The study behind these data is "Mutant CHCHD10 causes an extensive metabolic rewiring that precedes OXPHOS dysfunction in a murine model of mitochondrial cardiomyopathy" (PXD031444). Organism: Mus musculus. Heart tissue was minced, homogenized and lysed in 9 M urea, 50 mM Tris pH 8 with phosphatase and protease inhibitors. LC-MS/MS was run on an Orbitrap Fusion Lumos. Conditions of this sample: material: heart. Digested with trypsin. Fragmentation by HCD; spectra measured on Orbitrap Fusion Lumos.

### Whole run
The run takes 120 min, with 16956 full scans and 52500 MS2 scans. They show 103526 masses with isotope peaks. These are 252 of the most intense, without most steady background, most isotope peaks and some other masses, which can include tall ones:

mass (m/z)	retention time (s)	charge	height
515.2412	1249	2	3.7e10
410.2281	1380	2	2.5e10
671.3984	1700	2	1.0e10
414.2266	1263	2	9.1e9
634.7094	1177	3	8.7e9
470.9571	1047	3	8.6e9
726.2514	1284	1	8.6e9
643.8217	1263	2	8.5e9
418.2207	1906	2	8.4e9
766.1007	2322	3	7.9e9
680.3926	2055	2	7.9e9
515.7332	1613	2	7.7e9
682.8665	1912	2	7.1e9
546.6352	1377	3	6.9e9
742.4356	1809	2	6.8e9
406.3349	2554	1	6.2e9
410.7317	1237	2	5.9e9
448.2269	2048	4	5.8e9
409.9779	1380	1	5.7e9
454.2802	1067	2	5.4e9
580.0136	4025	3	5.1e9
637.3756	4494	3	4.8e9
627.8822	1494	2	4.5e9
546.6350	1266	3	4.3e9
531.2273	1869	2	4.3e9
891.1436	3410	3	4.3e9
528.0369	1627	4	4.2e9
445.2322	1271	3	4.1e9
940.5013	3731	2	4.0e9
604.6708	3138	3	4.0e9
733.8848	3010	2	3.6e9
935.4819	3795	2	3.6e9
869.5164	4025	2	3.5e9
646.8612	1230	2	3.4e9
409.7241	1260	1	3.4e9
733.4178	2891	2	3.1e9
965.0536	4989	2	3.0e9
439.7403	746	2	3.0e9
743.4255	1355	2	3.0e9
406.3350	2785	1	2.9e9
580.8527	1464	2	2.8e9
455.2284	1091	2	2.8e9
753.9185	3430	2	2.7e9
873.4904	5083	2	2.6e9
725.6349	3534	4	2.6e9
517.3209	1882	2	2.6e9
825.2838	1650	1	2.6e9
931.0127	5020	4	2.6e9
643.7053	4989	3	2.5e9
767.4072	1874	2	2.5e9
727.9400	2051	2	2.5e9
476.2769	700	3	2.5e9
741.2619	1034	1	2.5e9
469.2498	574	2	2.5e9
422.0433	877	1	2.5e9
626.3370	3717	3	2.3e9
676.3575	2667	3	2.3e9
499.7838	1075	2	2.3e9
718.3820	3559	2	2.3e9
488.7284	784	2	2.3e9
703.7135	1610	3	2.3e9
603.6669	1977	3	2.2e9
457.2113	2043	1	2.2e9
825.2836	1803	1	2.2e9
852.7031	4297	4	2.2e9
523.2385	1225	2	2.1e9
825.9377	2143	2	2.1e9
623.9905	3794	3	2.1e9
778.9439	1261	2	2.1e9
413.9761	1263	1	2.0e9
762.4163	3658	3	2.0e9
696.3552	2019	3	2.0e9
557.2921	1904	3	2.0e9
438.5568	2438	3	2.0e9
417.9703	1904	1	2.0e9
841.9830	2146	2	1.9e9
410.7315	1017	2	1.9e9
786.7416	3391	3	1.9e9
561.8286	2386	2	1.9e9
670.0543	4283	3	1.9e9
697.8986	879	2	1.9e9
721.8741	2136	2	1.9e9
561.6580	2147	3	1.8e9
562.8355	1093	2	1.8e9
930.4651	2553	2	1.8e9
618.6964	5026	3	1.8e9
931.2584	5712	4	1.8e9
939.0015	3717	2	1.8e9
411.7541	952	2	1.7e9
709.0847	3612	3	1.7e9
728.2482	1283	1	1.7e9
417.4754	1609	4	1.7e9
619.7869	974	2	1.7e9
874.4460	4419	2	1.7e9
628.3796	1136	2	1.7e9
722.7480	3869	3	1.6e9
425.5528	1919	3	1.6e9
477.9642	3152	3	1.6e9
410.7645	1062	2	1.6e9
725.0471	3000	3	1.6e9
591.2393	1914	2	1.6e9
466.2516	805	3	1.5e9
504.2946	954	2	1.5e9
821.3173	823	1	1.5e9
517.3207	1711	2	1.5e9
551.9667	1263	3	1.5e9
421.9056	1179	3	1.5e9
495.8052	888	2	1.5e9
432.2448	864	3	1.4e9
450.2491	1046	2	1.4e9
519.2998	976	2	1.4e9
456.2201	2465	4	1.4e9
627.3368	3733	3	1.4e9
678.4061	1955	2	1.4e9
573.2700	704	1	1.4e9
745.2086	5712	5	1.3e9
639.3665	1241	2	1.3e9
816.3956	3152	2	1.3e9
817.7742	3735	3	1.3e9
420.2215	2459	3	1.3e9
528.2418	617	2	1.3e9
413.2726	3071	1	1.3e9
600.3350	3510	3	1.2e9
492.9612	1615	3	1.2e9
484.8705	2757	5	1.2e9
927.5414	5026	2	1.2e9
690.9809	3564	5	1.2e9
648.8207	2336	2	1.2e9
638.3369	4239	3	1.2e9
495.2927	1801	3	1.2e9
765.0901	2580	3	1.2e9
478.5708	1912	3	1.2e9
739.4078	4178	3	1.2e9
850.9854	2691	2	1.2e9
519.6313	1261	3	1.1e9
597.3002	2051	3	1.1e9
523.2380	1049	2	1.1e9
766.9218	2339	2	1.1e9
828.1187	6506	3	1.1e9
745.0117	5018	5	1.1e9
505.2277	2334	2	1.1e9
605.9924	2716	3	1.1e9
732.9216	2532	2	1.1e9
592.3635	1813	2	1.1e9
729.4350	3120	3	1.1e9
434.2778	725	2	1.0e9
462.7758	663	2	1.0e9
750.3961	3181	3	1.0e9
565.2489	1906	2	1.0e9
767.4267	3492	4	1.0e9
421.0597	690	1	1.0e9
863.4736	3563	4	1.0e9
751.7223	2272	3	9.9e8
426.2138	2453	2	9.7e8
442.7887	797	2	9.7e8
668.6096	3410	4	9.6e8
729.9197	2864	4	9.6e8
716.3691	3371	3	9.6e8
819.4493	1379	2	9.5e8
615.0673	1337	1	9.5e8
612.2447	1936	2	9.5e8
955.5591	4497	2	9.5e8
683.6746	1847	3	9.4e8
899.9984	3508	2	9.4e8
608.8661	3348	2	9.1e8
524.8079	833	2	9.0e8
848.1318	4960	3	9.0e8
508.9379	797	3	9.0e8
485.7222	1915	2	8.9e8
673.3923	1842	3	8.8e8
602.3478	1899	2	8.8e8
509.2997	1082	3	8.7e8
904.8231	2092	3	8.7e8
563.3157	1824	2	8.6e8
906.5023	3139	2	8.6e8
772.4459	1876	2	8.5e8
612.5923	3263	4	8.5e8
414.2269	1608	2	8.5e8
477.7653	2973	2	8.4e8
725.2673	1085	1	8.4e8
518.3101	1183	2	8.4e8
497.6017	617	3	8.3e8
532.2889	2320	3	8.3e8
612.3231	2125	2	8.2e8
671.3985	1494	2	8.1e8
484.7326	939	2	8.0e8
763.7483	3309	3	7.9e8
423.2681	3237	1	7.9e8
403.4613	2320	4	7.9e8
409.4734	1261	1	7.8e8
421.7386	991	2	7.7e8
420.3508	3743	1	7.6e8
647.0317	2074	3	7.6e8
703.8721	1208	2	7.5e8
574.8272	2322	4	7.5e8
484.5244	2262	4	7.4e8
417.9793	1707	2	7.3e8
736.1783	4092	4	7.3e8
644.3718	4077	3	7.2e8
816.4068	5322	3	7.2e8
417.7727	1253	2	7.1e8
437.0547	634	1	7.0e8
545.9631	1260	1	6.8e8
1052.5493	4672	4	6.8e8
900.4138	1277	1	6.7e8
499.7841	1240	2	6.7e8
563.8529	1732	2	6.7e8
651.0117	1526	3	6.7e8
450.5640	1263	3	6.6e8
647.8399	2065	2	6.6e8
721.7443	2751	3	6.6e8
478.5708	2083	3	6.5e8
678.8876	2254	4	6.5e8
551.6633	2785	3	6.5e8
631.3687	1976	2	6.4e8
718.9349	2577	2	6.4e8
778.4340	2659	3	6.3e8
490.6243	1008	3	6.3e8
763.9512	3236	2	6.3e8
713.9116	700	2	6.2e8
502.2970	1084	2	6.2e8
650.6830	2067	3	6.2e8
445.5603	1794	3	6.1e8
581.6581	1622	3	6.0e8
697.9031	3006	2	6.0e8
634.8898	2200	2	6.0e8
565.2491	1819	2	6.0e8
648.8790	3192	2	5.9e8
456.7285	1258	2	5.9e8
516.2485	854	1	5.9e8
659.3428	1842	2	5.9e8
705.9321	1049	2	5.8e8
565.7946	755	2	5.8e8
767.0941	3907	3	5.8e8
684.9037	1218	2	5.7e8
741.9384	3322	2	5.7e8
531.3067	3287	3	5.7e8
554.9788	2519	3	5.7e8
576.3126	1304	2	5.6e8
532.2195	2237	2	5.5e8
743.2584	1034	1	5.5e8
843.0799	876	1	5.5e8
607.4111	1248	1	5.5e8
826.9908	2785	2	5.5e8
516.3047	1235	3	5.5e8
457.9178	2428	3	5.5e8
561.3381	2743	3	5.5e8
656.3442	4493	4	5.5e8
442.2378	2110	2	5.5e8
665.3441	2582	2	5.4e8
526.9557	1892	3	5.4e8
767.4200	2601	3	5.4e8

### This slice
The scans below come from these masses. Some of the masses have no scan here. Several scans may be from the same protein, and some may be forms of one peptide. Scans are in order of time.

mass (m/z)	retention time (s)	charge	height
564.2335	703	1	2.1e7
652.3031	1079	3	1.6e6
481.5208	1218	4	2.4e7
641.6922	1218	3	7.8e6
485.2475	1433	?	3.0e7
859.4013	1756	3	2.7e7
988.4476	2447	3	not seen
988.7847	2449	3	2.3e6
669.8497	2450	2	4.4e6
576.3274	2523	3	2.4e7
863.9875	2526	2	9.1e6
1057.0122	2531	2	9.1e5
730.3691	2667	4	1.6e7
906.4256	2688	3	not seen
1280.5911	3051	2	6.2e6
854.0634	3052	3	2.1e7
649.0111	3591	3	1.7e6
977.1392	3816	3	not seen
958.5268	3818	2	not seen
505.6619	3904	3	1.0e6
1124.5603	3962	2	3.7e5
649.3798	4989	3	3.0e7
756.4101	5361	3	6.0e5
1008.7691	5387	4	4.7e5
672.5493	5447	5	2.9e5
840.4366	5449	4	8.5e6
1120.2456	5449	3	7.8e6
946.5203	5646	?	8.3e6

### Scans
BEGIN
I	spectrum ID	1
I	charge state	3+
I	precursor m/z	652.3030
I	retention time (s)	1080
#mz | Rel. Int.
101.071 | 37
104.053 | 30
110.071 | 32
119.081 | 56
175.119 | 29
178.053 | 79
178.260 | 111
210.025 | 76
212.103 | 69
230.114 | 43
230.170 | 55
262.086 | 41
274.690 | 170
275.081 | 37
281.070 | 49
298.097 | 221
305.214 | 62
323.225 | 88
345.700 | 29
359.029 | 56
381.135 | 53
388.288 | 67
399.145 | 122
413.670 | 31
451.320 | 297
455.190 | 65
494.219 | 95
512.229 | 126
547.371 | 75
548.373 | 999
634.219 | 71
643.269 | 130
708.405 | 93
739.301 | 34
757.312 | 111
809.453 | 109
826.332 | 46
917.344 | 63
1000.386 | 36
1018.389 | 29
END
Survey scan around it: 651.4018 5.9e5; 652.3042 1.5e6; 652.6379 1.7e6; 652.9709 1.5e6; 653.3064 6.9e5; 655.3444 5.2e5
Annotation:
  101.071 Q immonium
  104.053 M immonium
  110.071 H immonium
  212.103 int. TQ-H2O
  230.114 int. TQ
  262.086 int. C[Carbamidomethyl]T
  274.690 y2++
  275.081 int. NC[Carbamidomethyl]
  298.097 b2+
  305.214 cleaved tag
  381.135 b3-H2O+
  399.145 b3+
  451.320 y1+
  494.219 b4-H2O+
  512.229 b4+
  548.373 y2+
  643.269 b5+
  708.405 y3+
  739.301 b6-H2O+
  757.312 b6+
  809.453 y4+
  917.344 b7+
  1000.386 b8-H2O+
  1018.389 b8+
Sequence: C[Carbamidomethyl]HTIMNC[Carbamidomethyl]TQTC[Carbamidomethyl]PK[TMTpro] (confidence 0.99)
Protein: Succinate dehydrogenase [ubiquinone] iron-sulfur subunit, mitochondrial (Sdhb, Q9CQA3)

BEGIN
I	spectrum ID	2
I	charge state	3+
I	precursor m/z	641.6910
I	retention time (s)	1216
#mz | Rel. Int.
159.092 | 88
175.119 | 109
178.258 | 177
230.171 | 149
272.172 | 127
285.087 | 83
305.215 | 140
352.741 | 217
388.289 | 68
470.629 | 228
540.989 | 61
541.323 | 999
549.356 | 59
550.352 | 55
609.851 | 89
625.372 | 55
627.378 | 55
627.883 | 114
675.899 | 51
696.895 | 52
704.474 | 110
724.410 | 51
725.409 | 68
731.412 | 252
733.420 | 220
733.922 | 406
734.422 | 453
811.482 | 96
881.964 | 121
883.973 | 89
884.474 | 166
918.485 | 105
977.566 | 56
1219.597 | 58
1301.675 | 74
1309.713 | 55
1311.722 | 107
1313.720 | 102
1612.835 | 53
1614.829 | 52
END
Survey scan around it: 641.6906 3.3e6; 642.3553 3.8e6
Annotation:
  159.092 W immonium
  175.119 y1+
  272.172 y2+
  305.215 cleaved tag
  352.741 y3++
  541.323 y9+++
  704.474 y3+
  811.482 y9++
  977.566 y6+
  1219.597 b8+
Sequence: WDPDK[TMTpro]TGDK[TMTpro]PR (confidence 0.99)
Protein: Succinate dehydrogenase [ubiquinone] iron-sulfur subunit, mitochondrial (Sdhb, Q9CQA3)

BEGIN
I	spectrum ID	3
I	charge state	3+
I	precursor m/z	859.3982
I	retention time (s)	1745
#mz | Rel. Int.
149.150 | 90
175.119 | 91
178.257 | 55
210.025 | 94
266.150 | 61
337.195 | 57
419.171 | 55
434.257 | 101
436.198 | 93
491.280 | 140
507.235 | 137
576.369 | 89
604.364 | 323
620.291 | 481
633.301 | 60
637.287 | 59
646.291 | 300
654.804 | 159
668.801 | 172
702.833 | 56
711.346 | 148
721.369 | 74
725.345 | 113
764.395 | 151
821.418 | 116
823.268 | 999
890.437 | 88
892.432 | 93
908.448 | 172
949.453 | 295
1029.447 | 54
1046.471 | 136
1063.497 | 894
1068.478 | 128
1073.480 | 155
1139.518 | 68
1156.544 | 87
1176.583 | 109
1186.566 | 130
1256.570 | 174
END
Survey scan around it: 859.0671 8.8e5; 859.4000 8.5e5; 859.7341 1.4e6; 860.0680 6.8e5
Annotation:
  175.119 y1+
  419.171 y3-NH3+
  434.257 b1+
  436.198 y3+
  491.280 b2+
  507.235 y4+
  576.369 a3+
  604.364 b3+
  721.369 y6+
  764.395 b4+
  821.418 b5+
  890.437 b6-H2O+
  892.432 y8+
  908.448 b6+
  949.453 y9+
  1046.471 y10-NH3+
  1063.497 y10+
  1068.478 b7+
  1139.518 b8+
  1176.583 y11+
Sequence: [TMTpro]-EGIC[Carbamidomethyl]GSC[Carbamidomethyl]AM[Oxidation]NINGGNTLAC[Carbamidomethyl]TR (confidence 0.99)
Protein: Succinate dehydrogenase [ubiquinone] iron-sulfur subunit, mitochondrial (Sdhb, Q9CQA3)

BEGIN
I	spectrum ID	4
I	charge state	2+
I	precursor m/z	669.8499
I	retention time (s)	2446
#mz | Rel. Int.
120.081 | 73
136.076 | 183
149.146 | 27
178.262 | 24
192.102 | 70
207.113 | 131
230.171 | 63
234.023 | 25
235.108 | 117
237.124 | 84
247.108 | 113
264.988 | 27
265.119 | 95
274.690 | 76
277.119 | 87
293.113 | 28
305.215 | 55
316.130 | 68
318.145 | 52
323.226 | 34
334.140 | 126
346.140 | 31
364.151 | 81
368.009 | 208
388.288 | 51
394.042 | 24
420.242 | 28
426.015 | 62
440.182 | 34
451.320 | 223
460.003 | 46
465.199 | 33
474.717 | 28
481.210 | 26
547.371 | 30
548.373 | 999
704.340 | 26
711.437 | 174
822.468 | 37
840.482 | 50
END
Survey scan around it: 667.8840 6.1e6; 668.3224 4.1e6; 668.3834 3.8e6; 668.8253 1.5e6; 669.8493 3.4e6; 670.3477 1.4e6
Annotation:
  120.081 F immonium
  136.076 Y immonium
  207.113 int. SF-CO
  235.108 int. SF
  237.124 a2+
  247.108 b2-H2O+
  265.119 b2+
  277.119 int. FE
  293.113 int. EY
  305.215 cleaved tag
  334.140 b3-H2O+
  346.140 int. SFE-H2O
  364.151 int. SFE
  440.182 int. FEY
  451.320 y1+
  465.199 int. TSFE
  481.210 b4-H2O+
  548.373 y2+
  711.437 y3+
  822.468 y4-H2O+
  840.482 y4+
Sequence: YTSFEYPK[TMTpro] (confidence 0.99)
Protein: Beta-2-glycoprotein 1 (Apoh, Q01339)

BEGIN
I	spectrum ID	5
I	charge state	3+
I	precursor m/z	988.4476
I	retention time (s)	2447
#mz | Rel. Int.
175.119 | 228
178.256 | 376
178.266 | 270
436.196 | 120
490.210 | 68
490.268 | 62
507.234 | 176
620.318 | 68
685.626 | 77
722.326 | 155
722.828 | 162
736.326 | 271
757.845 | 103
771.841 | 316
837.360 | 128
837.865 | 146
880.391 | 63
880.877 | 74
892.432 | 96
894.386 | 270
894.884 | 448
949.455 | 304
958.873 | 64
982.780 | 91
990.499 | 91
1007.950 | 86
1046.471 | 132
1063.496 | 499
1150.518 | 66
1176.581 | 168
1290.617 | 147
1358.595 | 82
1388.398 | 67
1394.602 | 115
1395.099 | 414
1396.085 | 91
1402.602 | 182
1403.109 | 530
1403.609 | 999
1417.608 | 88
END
Against scan 3, this peptide measures about 387.15 Da heavier. Recurring here: scan 3's y1+, y3+, y4+, y8+, y9+, y10+ and y11+.
Annotation:
  175.119 y1+
  436.196 y3+
  490.210 y4-NH3+
  507.234 y4+
  620.318 y5+
  736.326 b10++
  771.841 b11++
  837.360 b12++
  837.865 b12++ iso1
  892.432 y8+
  894.386 b13++
  894.884 b13++ iso1
  949.455 y9+
  982.780 precursor-NH3+++
  990.499 b6-NH3+
  1007.950 b15++
  1046.471 y10-NH3+
  1063.496 y10+
  1150.518 b7-NH3+
  1176.581 y11+
  1290.617 y12+
Sequence: [TMTpro]-SC[Carbamidomethyl]REGIC[Carbamidomethyl]GSC[Carbamidomethyl]AMNINGGNTLAC[Carbamidomethyl]TR (confidence 0.90)
Protein: Succinate dehydrogenase [ubiquinone] iron-sulfur subunit, mitochondrial (Sdhb, Q9CQA3)

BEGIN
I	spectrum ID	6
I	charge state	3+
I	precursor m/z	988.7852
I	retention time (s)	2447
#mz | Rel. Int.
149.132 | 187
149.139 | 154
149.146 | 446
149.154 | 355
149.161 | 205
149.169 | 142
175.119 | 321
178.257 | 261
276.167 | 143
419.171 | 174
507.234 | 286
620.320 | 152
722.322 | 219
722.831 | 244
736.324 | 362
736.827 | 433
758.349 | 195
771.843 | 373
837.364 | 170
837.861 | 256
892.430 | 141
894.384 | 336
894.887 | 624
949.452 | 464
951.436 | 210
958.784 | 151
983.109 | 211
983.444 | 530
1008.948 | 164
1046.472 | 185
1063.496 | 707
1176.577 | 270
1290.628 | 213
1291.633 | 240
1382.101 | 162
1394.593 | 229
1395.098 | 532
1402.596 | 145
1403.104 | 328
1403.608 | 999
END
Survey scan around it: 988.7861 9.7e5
Annotation:
  175.119 y1+
  276.167 y2+
  419.171 y3-NH3+
  507.234 y4+
  620.320 y5+
  736.324 b10++
  736.827 b10++ iso1
  771.843 b11++
  837.364 b12++
  837.861 b12++ iso1
  892.430 y8+
  894.384 b13++
  894.887 b13++ iso1
  949.452 y9+
  1046.472 y10-NH3+
  1063.496 y10+
  1176.577 y11+
  1290.628 y12+
  1291.633 y12+ iso1
Sequence: [TMTpro]-SC[Carbamidomethyl]REGIC[Carbamidomethyl]GSC[Carbamidomethyl]AMNINGGNTLAC[Carbamidomethyl]TR at M+1 (confidence 0.90)
Protein: Succinate dehydrogenase [ubiquinone] iron-sulfur subunit, mitochondrial (Sdhb, Q9CQA3)

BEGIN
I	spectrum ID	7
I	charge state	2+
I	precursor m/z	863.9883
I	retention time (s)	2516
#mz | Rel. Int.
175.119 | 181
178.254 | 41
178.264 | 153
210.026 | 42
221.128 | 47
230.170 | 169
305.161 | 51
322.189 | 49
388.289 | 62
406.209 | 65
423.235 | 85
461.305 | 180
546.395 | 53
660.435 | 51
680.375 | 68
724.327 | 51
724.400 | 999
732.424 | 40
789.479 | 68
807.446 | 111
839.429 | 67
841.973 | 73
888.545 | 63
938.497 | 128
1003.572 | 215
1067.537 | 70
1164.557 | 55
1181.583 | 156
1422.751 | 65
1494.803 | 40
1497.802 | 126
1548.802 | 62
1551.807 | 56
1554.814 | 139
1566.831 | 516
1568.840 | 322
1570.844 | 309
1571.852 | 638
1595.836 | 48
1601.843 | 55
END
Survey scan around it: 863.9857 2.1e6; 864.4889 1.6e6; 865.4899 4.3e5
Annotation:
  175.119 y1+
  305.161 y2-NH3+
  322.189 y2+
  406.209 y3-NH3+
  423.235 y3+
  546.395 b2+
  660.435 b3+
  724.400 y6+
  789.479 b4+
  807.446 y11++
  839.429 y7+
  888.545 b5+
  938.497 y8+
  1003.572 b6+
  1067.537 y9+
  1164.557 y10-NH3+
  1181.583 y10+
Sequence: IK[TMTpro]NEVDSTLTFR (confidence 0.99)
Protein: Succinate dehydrogenase [ubiquinone] iron-sulfur subunit, mitochondrial (Sdhb, Q9CQA3)

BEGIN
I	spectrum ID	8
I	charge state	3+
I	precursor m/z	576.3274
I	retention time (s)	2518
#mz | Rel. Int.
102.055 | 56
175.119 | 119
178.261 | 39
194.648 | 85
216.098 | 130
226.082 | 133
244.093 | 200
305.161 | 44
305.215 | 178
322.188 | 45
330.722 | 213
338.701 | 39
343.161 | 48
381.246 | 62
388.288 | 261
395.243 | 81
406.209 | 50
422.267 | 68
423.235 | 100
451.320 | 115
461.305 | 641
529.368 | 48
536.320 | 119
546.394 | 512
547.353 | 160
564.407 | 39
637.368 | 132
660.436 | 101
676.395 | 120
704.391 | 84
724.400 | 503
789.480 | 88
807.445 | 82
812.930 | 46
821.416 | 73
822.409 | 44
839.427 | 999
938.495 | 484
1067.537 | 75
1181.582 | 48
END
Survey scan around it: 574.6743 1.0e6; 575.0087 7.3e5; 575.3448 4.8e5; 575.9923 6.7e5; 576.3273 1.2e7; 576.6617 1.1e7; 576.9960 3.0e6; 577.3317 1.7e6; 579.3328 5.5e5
Same neutral mass as scan 7, in a different charge state and at about the same time. Shared peaks include that scan's y2+, y3+, y6+, y7+, y8+, y9+, y10+ and y11++.
Annotation:
  102.055 E immonium
  175.119 y1+
  216.098 int. NE-CO
  226.082 int. NE-H2O
  244.093 int. NE
  305.161 y2-NH3+
  305.215 cleaved tag
  322.188 y2+
  330.722 b3++
  343.161 int. NEV
  395.243 b4++
  406.209 y3-NH3+
  423.235 y3+
  529.368 b2-NH3+
  536.320 y4+
  546.394 b2+
  547.353 int. K[TMTpro]N
  637.368 y5+
  660.436 b3+
  676.395 int. K[TMTpro]NE
  724.400 y6+
  789.480 b4+
  807.445 y11++
  821.416 y7-H2O+
  839.427 y7+
  938.495 y8+
  1067.537 y9+
  1181.582 y10+
Sequence: IK[TMTpro]NEVDSTLTFR (confidence 0.99)
Protein: Succinate dehydrogenase [ubiquinone] iron-sulfur subunit, mitochondrial (Sdhb, Q9CQA3)

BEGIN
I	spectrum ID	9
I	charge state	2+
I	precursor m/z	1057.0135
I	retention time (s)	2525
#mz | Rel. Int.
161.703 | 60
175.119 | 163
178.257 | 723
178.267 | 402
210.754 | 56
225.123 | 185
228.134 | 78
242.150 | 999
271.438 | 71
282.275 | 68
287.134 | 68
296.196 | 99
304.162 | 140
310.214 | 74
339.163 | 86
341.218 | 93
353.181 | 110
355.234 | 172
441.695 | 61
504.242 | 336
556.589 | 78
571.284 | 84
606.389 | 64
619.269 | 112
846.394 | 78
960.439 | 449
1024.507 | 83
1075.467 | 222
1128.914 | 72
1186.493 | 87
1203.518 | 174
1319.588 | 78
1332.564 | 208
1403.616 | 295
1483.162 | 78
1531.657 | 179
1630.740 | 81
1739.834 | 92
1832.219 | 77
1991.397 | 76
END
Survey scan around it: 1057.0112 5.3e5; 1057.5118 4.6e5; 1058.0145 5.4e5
Annotation:
  175.119 y1+
  228.134 int. GGL
  310.214 int. VLP
  341.218 int. GGLL
  960.439 y6+
  1075.467 y7+
  1186.493 y8-NH3+
  1203.518 y8+
  1403.616 y10+
  1630.740 y13+
Sequence: [Acetyl]-MVLPGGLLSQDLWYC[Carbamidomethyl]YR (confidence 0.75)
Protein: BC035947 protein (BC035947, B2RQY6), if the peptide is right

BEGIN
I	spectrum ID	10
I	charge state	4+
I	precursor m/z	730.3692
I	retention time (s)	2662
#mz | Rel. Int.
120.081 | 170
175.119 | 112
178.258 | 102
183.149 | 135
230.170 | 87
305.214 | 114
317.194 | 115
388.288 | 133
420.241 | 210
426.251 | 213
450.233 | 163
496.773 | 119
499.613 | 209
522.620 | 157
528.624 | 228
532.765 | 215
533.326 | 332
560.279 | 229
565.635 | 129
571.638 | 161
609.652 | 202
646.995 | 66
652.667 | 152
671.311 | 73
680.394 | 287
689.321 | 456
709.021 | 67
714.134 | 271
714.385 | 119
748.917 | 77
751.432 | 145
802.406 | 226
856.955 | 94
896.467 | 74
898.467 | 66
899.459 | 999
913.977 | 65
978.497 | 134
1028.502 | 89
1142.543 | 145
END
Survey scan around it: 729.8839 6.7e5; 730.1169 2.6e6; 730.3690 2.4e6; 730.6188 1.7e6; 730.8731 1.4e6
Annotation:
  120.081 F immonium
  175.119 y1+
  305.214 cleaved tag
  317.194 y3+
  420.241 b1+
  450.233 y8++
  533.326 b2+
  560.279 y5+
  671.311 y6-H2O+
  680.394 b3+
  689.321 y6+
  751.432 b4+
  802.406 y7+
  898.467 b5+
  899.459 y8+
  1028.502 y9+
  1142.543 y10+
Sequence: [TMTpro]-DIFAM[Oxidation]DDK[TMTpro]SENEPIENEAAR (confidence 0.90)
Protein: Succinate--CoA ligase [GDP-forming] subunit beta, mitochondrial (Suclg2, Q9Z2I8)

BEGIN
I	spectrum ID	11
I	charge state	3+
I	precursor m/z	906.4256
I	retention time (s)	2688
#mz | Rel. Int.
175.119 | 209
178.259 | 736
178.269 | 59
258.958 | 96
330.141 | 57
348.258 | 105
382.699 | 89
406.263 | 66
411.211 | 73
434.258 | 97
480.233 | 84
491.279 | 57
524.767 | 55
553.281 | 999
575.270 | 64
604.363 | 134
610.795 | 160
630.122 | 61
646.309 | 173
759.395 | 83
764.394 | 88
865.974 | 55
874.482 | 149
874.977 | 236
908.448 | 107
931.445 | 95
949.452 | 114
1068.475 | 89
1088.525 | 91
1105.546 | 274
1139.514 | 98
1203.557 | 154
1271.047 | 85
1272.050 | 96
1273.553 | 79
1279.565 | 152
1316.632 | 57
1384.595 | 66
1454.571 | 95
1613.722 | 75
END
Relative to scan 3, the neutral mass is about 141.08 Da heavier. The peaks in common include scan 3's b1+, b2+, b3+, b4+, b6+, b7+, b8+ and y1+.
Annotation:
  175.119 y1+
  330.141 int. GGNT
  406.263 a1+
  434.258 b1+
  491.279 b2+
  524.767 y9++
  553.281 y10++
  575.270 y4-NH3+
  604.363 b3+
  610.795 y11++
  646.309 y5-NH3+
  759.395 y6-NH3+
  764.394 b4+
  908.448 b6+
  1068.475 b7+
  1088.525 y10-NH3+
  1105.546 y10+
  1139.514 b8+
  1203.557 y11-NH3+
  1316.632 y12-NH3+
  1384.595 b10+
Sequence: [TMTpro]-EGIC[Carbamidomethyl]GSC[Carbamidomethyl]AMNIN[Deamidated]GGNTLAC[Carbamidomethyl]TRR (confidence 0.90)
Protein: Succinate dehydrogenase [ubiquinone] iron-sulfur subunit, mitochondrial (Sdhb, Q9CQA3)

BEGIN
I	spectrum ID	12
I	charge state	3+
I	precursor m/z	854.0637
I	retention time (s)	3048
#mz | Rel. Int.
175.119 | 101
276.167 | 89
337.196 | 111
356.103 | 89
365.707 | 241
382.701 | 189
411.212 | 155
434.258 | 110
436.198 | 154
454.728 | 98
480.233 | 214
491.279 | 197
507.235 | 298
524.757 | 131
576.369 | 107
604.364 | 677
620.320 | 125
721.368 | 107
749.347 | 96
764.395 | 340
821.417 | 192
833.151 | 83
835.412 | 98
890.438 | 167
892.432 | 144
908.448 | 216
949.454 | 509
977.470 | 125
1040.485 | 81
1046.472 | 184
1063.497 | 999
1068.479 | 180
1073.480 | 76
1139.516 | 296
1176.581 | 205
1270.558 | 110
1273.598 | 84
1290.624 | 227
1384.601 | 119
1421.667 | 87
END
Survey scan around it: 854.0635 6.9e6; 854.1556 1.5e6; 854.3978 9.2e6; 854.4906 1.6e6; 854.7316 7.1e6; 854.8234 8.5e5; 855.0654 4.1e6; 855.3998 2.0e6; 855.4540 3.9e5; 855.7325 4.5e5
Relative to scan 3, this peptide measures about 16.00 Da lighter. The peaks in common include scan 3's y1+, y3+, y4+, y6+, y8+, y9+, y10+ and y11+.
Annotation:
  175.119 y1+
  276.167 y2+
  434.258 b1+
  436.198 y3+
  491.279 b2+
  507.235 y4+
  576.369 a3+
  604.364 b3+
  620.320 y5+
  721.368 y6+
  764.395 b4+
  821.417 b5+
  835.412 y7+
  890.438 b6-H2O+
  892.432 y8+
  908.448 b6+
  949.454 y9+
  1040.485 a7+
  1046.472 y10-NH3+
  1063.497 y10+
  1068.479 b7+
  1139.516 b8+
  1176.581 y11+
  1270.558 b9+
  1273.598 y12-NH3+
  1290.624 y12+
  1384.601 b10+
  1421.667 y13+
Sequence: [TMTpro]-EGIC[Carbamidomethyl]GSC[Carbamidomethyl]AMNINGGNTLAC[Carbamidomethyl]TR (confidence 0.99)
Protein: Succinate dehydrogenase [ubiquinone] iron-sulfur subunit, mitochondrial (Sdhb, Q9CQA3)

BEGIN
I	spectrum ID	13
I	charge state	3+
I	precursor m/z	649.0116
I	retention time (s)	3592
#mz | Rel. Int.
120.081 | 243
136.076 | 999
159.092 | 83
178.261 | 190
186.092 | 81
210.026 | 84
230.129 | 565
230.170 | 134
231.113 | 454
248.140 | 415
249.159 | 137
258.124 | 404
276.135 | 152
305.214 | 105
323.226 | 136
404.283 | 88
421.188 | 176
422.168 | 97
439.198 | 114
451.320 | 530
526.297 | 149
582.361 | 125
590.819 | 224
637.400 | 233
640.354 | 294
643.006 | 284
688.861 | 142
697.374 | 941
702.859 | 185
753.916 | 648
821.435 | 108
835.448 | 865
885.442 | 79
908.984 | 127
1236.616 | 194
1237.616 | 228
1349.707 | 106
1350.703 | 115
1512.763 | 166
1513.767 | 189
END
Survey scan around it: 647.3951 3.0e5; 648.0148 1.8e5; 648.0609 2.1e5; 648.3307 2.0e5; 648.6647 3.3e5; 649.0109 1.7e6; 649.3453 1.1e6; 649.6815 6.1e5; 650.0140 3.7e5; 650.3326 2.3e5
Annotation:
  120.081 F immonium
  136.076 Y immonium
  159.092 W immonium
  248.140 a2+
  258.124 b2-H2O+
  276.135 b2+
  305.214 cleaved tag
  421.188 b3-H2O+
  422.168 b3-NH3+
  439.198 b3+
  451.320 y1+
  526.297 y5++
  590.819 y6++
  637.400 y2+
  640.354 y7++
  643.006 precursor-H2O+++
  688.861 y8-NH3++
  697.374 y8++
  753.916 y9++
  835.448 y10++
  908.984 y11++
Sequence: QFYINVEREEWK[TMTpro] (confidence 0.99)
Protein: Eukaryotic initiation factor 4A-II (Eif4a2, P10630) (or a close relative)

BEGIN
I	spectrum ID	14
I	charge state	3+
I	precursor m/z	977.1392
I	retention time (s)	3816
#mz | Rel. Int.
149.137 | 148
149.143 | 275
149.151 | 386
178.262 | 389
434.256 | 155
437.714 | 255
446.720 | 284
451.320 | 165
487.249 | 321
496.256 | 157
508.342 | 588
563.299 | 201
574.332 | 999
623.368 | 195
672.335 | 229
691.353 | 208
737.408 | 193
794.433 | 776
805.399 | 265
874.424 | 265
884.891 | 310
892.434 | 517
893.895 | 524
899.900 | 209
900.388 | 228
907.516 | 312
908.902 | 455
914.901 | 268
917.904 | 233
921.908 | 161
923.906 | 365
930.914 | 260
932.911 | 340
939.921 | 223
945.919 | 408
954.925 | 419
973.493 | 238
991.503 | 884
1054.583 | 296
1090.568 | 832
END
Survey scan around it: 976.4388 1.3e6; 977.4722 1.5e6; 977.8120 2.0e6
Annotation:
  434.256 b1+
  451.320 y1+
  508.342 y2+
  563.299 b2+
  623.368 y3+
  691.353 b3+
  737.408 y4+
  794.433 y5+
  805.399 b4+
  874.424 b5-H2O+
  892.434 b5+
  907.516 y6+
  973.493 b6-H2O+
  991.503 b6+
  1054.583 y7+
  1090.568 b7+
Sequence: [TMTpro]-EEQNSVVC[Carbamidomethyl]SC[Carbamidomethyl]ASGYFLGNDGK[TMTpro] (confidence 0.99)
Protein: Coagulation factor X (F10, O88947)

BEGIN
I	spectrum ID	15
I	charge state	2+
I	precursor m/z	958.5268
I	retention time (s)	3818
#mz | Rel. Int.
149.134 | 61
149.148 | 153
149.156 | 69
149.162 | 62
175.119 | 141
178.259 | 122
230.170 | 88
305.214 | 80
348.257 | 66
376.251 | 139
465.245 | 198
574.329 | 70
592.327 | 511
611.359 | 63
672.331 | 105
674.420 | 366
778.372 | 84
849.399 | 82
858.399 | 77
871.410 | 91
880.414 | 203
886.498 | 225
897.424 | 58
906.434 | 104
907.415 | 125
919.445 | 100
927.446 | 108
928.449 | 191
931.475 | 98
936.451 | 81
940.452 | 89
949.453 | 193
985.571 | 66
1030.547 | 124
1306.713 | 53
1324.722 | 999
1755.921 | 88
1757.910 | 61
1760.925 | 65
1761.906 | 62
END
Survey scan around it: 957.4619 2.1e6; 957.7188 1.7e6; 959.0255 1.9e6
Annotation:
  175.119 y1+
  305.214 cleaved tag
  348.257 a1+
  376.251 b1+
  592.327 b3+
  674.420 y6+
  886.498 y8+
  931.475 b6+
  985.571 y9+
  1030.547 b7+
  1306.713 y12-H2O+
  1324.722 y12+
Sequence: [TMTpro]-ATDPNQVPDVISSIR (confidence 0.90)
Protein: TBC1 domain family member 4 (Tbc1d4, Q8BYJ6)

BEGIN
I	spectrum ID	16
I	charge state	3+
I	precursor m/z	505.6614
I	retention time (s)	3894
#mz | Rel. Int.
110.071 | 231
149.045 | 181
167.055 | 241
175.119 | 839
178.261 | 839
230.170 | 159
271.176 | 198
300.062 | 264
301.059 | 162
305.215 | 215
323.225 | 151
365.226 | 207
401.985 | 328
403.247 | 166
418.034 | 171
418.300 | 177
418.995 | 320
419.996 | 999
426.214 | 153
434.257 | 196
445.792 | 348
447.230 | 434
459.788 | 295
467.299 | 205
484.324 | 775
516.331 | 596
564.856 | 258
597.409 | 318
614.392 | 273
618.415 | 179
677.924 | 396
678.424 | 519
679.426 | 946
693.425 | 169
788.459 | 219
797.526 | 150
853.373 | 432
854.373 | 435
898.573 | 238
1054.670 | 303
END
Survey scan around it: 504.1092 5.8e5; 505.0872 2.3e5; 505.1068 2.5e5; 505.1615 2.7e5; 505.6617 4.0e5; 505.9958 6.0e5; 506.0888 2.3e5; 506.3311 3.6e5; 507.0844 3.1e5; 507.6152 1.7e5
Annotation:
  175.119 y1+
  271.176 y2-NH3+
  305.215 cleaved tag
  403.247 b5++
  459.788 b6++
  467.299 y4-NH3+
  484.324 y4+
  516.331 b7++
  564.856 b8++
  597.409 y5+
  614.392 b9++
  788.459 b5-NH3+
  797.526 y7+
  898.573 y8+
  1054.670 y10+
Sequence: [TMTpro]-RGVTSILPVLR (confidence 0.99)
Protein: Stalled ribosome sensor GCN1 (Gcn1, E9PVA8)

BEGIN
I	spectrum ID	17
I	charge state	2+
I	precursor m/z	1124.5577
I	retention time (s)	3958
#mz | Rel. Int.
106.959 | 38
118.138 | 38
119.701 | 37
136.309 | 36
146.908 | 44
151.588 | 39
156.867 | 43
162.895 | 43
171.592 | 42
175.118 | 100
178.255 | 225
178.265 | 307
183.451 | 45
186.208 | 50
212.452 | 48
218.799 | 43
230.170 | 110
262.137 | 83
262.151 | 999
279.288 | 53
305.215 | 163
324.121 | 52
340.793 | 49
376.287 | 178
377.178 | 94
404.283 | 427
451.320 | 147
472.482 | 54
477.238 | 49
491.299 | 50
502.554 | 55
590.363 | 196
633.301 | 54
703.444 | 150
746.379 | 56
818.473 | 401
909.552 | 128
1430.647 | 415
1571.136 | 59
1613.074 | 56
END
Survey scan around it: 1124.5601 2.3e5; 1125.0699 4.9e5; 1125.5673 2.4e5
Annotation:
  175.118 y1+
  262.151 y2+
  305.215 cleaved tag
  376.287 a1+
  377.178 y3+
  404.283 b1+
  590.363 b2+
  633.301 y6+
  703.444 b3+
  746.379 y7+
  818.473 b4+
  1430.647 y13+
Sequence: [TMTpro]-VWLDPNETNEIANAN[Deamidated]SR (confidence 0.90)
Protein: Large ribosomal subunit protein eL19 (Rpl19, P84099)

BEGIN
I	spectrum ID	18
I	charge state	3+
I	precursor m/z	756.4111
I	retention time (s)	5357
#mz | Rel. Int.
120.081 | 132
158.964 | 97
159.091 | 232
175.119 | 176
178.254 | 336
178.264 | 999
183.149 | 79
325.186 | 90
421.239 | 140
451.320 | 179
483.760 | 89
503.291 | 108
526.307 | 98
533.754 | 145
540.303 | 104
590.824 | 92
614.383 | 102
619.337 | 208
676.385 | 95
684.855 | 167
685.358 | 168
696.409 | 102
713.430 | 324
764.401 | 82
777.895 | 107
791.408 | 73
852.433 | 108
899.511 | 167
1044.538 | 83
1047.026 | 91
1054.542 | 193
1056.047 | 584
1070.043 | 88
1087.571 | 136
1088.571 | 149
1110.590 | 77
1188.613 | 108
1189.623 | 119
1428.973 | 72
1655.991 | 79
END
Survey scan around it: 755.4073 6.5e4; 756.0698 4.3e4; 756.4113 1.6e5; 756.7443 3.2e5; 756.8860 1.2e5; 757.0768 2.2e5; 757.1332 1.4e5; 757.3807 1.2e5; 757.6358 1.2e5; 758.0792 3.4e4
Annotation:
  120.081 F immonium
  159.091 W immonium
  175.119 y1+
  325.186 int. PIN
  483.760 b5++
  503.291 y4+
  540.303 b6++
  590.824 b7++
  619.337 b8++
  684.855 b9++
  685.358 b9++ iso1
  696.409 y6-NH3+
  713.430 y6+
  777.895 b10++
  852.433 b4-NH3+
  899.511 y7+
  1087.571 y9+
  1088.571 y9+ iso1
  1188.613 y10+
  1189.623 y10+ iso1
Sequence: [TMTpro]-RFTC[Carbamidomethyl]PLTGMWPINTLR (confidence 0.99)
Protein: Beta-2-glycoprotein 1 (Apoh, Q01339)

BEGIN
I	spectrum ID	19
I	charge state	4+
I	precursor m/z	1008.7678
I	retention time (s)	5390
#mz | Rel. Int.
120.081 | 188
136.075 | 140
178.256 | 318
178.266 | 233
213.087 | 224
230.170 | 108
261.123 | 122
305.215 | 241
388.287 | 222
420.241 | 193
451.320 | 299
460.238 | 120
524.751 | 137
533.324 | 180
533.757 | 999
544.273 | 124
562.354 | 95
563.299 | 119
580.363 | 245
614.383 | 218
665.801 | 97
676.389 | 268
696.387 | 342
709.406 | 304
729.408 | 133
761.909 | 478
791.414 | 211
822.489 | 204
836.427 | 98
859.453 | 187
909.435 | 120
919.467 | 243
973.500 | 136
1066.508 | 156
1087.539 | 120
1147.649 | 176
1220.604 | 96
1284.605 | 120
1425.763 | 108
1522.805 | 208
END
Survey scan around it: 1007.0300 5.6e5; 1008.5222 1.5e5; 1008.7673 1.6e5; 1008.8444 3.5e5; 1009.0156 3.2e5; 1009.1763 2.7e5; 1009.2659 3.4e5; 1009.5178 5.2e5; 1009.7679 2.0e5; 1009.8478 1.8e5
Annotation:
  136.075 Y immonium
  305.215 cleaved tag
  420.241 b1+
  451.320 y1+
  533.324 b2+
  562.354 y2-H2O+
  580.363 y2+
  696.387 b3+
  709.406 y3+
  822.489 y4+
  859.453 b4+
  973.500 b5+
  1087.539 b6+
  1147.649 y7+
Sequence: [TMTpro]-DIYYNNMEEIC[Carbamidomethyl]GGEK[TMTpro]PYLSPDILEEK[TMTpro] (confidence 0.90)
Protein: Atlastin-3 (Atl3, Q91YH5)
Probable co-eluting peptide: [TMTpro]-EEIDQM[Oxidation]FAAFPPDVTGNLDYK[TMTpro] [z=3] - b2+ 563.299, y2+ 614.383, y3+ 729.408, b4+ 791.414, b5+ 919.467, b6+ 1066.508, b8+ 1284.605, y10+ 1425.763, y11+ 1522.805

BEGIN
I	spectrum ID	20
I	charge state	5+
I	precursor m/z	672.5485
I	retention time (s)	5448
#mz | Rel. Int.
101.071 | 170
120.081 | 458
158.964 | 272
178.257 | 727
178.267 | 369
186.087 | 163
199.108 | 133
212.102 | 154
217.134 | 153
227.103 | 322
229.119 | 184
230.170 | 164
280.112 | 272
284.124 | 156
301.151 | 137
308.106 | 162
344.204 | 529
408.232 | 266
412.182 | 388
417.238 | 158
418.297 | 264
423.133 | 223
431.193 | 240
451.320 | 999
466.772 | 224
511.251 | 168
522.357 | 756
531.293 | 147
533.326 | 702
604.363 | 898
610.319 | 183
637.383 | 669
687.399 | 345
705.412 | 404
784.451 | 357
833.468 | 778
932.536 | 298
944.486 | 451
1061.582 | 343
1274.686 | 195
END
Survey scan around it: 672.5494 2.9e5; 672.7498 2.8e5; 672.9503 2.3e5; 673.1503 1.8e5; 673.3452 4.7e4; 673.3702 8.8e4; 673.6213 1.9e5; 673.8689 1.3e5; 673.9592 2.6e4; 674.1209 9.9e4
Annotation:
  101.071 Q immonium
  120.081 F immonium
  186.087 int. GQ
  199.108 int. TP
  212.102 int. NP
  227.103 int. PE
  229.119 int. VE
  280.112 int. C[Carbamidomethyl]F-CO
  284.124 int. PEG
  301.151 int. ATQ
  308.106 int. C[Carbamidomethyl]F
  412.182 int. PEGQ
  418.297 b1+
  423.133 int. C[Carbamidomethyl]FD
  431.193 int. PFGE
  451.320 y1+
  511.251 int. PEGQV
  522.357 y2+
  533.326 b2+
  604.363 b3+
  610.319 int. PEGQVV
  637.383 y3+
  687.399 b4-H2O+
  705.412 b4+
  784.451 y4+
  833.468 b5+
  932.536 b6+
  944.486 y5+
  1061.582 b7+
  1274.686 b9+
Sequence: [TMTpro]-IDATQVEVNPFGETPEGQVVC[Carbamidomethyl]FDAK[TMTpro] (confidence 0.99)
Protein: Succinate--CoA ligase [GDP-forming] subunit beta, mitochondrial (Suclg2, Q9Z2I8)

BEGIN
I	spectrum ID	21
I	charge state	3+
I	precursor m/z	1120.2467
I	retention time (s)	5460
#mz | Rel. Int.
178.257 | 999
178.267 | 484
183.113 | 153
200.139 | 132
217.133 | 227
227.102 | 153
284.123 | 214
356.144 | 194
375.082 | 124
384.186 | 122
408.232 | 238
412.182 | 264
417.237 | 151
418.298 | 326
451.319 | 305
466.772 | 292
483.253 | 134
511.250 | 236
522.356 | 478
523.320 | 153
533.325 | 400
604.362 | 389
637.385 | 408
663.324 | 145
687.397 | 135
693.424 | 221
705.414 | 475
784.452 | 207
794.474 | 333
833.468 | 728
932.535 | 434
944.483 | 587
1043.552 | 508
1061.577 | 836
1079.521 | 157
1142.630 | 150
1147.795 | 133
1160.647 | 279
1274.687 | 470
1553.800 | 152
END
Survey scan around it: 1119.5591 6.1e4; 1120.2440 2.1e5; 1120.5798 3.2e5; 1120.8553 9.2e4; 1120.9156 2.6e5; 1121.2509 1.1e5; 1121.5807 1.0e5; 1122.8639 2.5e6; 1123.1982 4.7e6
The same neutral mass as scan 20, in a different charge state and at about the same time. The peaks in common include that scan's b6+, b7+, b9+, y1+, y2+, y3+, y4+ and y5+.
Annotation:
  227.102 int. PE
  284.123 int. PEG
  412.182 int. PEGQ
  418.298 b1+
  451.319 y1+
  511.250 int. PEGQV
  522.356 y2+
  533.325 b2+
  604.362 b3+
  637.385 y3+
  687.397 b4-H2O+
  705.414 b4+
  784.452 y4+
  833.468 b5+
  932.535 b6+
  944.483 y5+
  1043.552 y6+
  1061.577 b7+
  1160.647 b8+
  1274.687 b9+
  1553.800 y11+
Sequence: [TMTpro]-IDATQVEVNPFGETPEGQVVC[Carbamidomethyl]FDAK[TMTpro] (confidence 0.99)
Protein: Succinate--CoA ligase [GDP-forming] subunit beta, mitochondrial (Suclg2, Q9Z2I8)

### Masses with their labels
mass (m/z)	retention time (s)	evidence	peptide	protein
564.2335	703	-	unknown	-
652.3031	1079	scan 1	C[Carbamidomethyl]HTIMNC[Carbamidomethyl]TQTC[Carbamidomethyl]PK[TMTpro]	Sdhb
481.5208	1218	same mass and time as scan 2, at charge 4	WDPDK[TMTpro]TGDK[TMTpro]PR	Sdhb
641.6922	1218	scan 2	WDPDK[TMTpro]TGDK[TMTpro]PR	Sdhb
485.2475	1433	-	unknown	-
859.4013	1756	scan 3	[TMTpro]-EGIC[Carbamidomethyl]GSC[Carbamidomethyl]AM[Oxidation]NINGGNTLAC[Carbamidomethyl]TR	Sdhb
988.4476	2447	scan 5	[TMTpro]-SC[Carbamidomethyl]REGIC[Carbamidomethyl]GSC[Carbamidomethyl]AMNINGGNTLAC[Carbamidomethyl]TR	Sdhb
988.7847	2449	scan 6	[TMTpro]-SC[Carbamidomethyl]REGIC[Carbamidomethyl]GSC[Carbamidomethyl]AMNINGGNTLAC[Carbamidomethyl]TR at M+1	Sdhb
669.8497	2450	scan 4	YTSFEYPK[TMTpro]	Apoh
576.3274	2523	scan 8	IK[TMTpro]NEVDSTLTFR	Sdhb
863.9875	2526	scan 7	IK[TMTpro]NEVDSTLTFR	Sdhb
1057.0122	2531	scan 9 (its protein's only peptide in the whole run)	[Acetyl]-MVLPGGLLSQDLWYC[Carbamidomethyl]YR (uncertain)	BC035947 protein (B2RQY6), if the peptide is right (rests on one peptide)
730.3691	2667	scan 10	[TMTpro]-DIFAM[Oxidation]DDK[TMTpro]SENEPIENEAAR	Suclg2
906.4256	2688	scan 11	[TMTpro]-EGIC[Carbamidomethyl]GSC[Carbamidomethyl]AMNIN[Deamidated]GGNTLAC[Carbamidomethyl]TRR	Sdhb
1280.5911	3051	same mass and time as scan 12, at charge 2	[TMTpro]-EGIC[Carbamidomethyl]GSC[Carbamidomethyl]AMNINGGNTLAC[Carbamidomethyl]TR	Sdhb
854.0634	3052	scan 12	[TMTpro]-EGIC[Carbamidomethyl]GSC[Carbamidomethyl]AMNINGGNTLAC[Carbamidomethyl]TR	Sdhb
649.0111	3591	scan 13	QFYINVEREEWK[TMTpro]	Eif4a2 (or a close relative)
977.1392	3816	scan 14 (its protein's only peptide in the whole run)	[TMTpro]-EEQNSVVC[Carbamidomethyl]SC[Carbamidomethyl]ASGYFLGNDGK[TMTpro]	F10 (rests on one peptide)
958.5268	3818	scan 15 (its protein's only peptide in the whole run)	[TMTpro]-ATDPNQVPDVISSIR	Tbc1d4 (rests on one peptide)
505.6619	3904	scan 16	[TMTpro]-RGVTSILPVLR	Gcn1
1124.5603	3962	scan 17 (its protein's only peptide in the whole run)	[TMTpro]-VWLDPNETNEIANAN[Deamidated]SR	Rpl19 (rests on one peptide)
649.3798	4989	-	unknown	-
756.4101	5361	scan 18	[TMTpro]-RFTC[Carbamidomethyl]PLTGMWPINTLR	Apoh
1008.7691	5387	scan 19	[TMTpro]-DIYYNNMEEIC[Carbamidomethyl]GGEK[TMTpro]PYLSPDILEEK[TMTpro]	Atl3
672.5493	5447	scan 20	[TMTpro]-IDATQVEVNPFGETPEGQVVC[Carbamidomethyl]FDAK[TMTpro]	Suclg2
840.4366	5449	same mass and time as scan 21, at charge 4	[TMTpro]-IDATQVEVNPFGETPEGQVVC[Carbamidomethyl]FDAK[TMTpro]	Suclg2
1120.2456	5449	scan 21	[TMTpro]-IDATQVEVNPFGETPEGQVVC[Carbamidomethyl]FDAK[TMTpro]	Suclg2
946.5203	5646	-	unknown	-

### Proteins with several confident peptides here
- Scans 1, 2, 3, 5, 6, 7, 8, 11 and 12: 6 peptides of Succinate dehydrogenase [ubiquinone] iron-sulfur subunit, mitochondrial (Sdhb, Q9CQA3). These scans cover residues 49-59, 81-92, 94-118 and 245-257 of its 282 residues.
- Scans 4 and 18: 2 peptides of Beta-2-glycoprotein 1 (Apoh, Q01339). These scans cover residues 63-78 and 97-104 of its 345 residues.
- Scans 10, 20 and 21: 2 peptides of Succinate--CoA ligase [GDP-forming] subunit beta, mitochondrial (Suclg2, Q9Z2I8). These scans cover residues 236-260 and 273-292 of its 433 residues.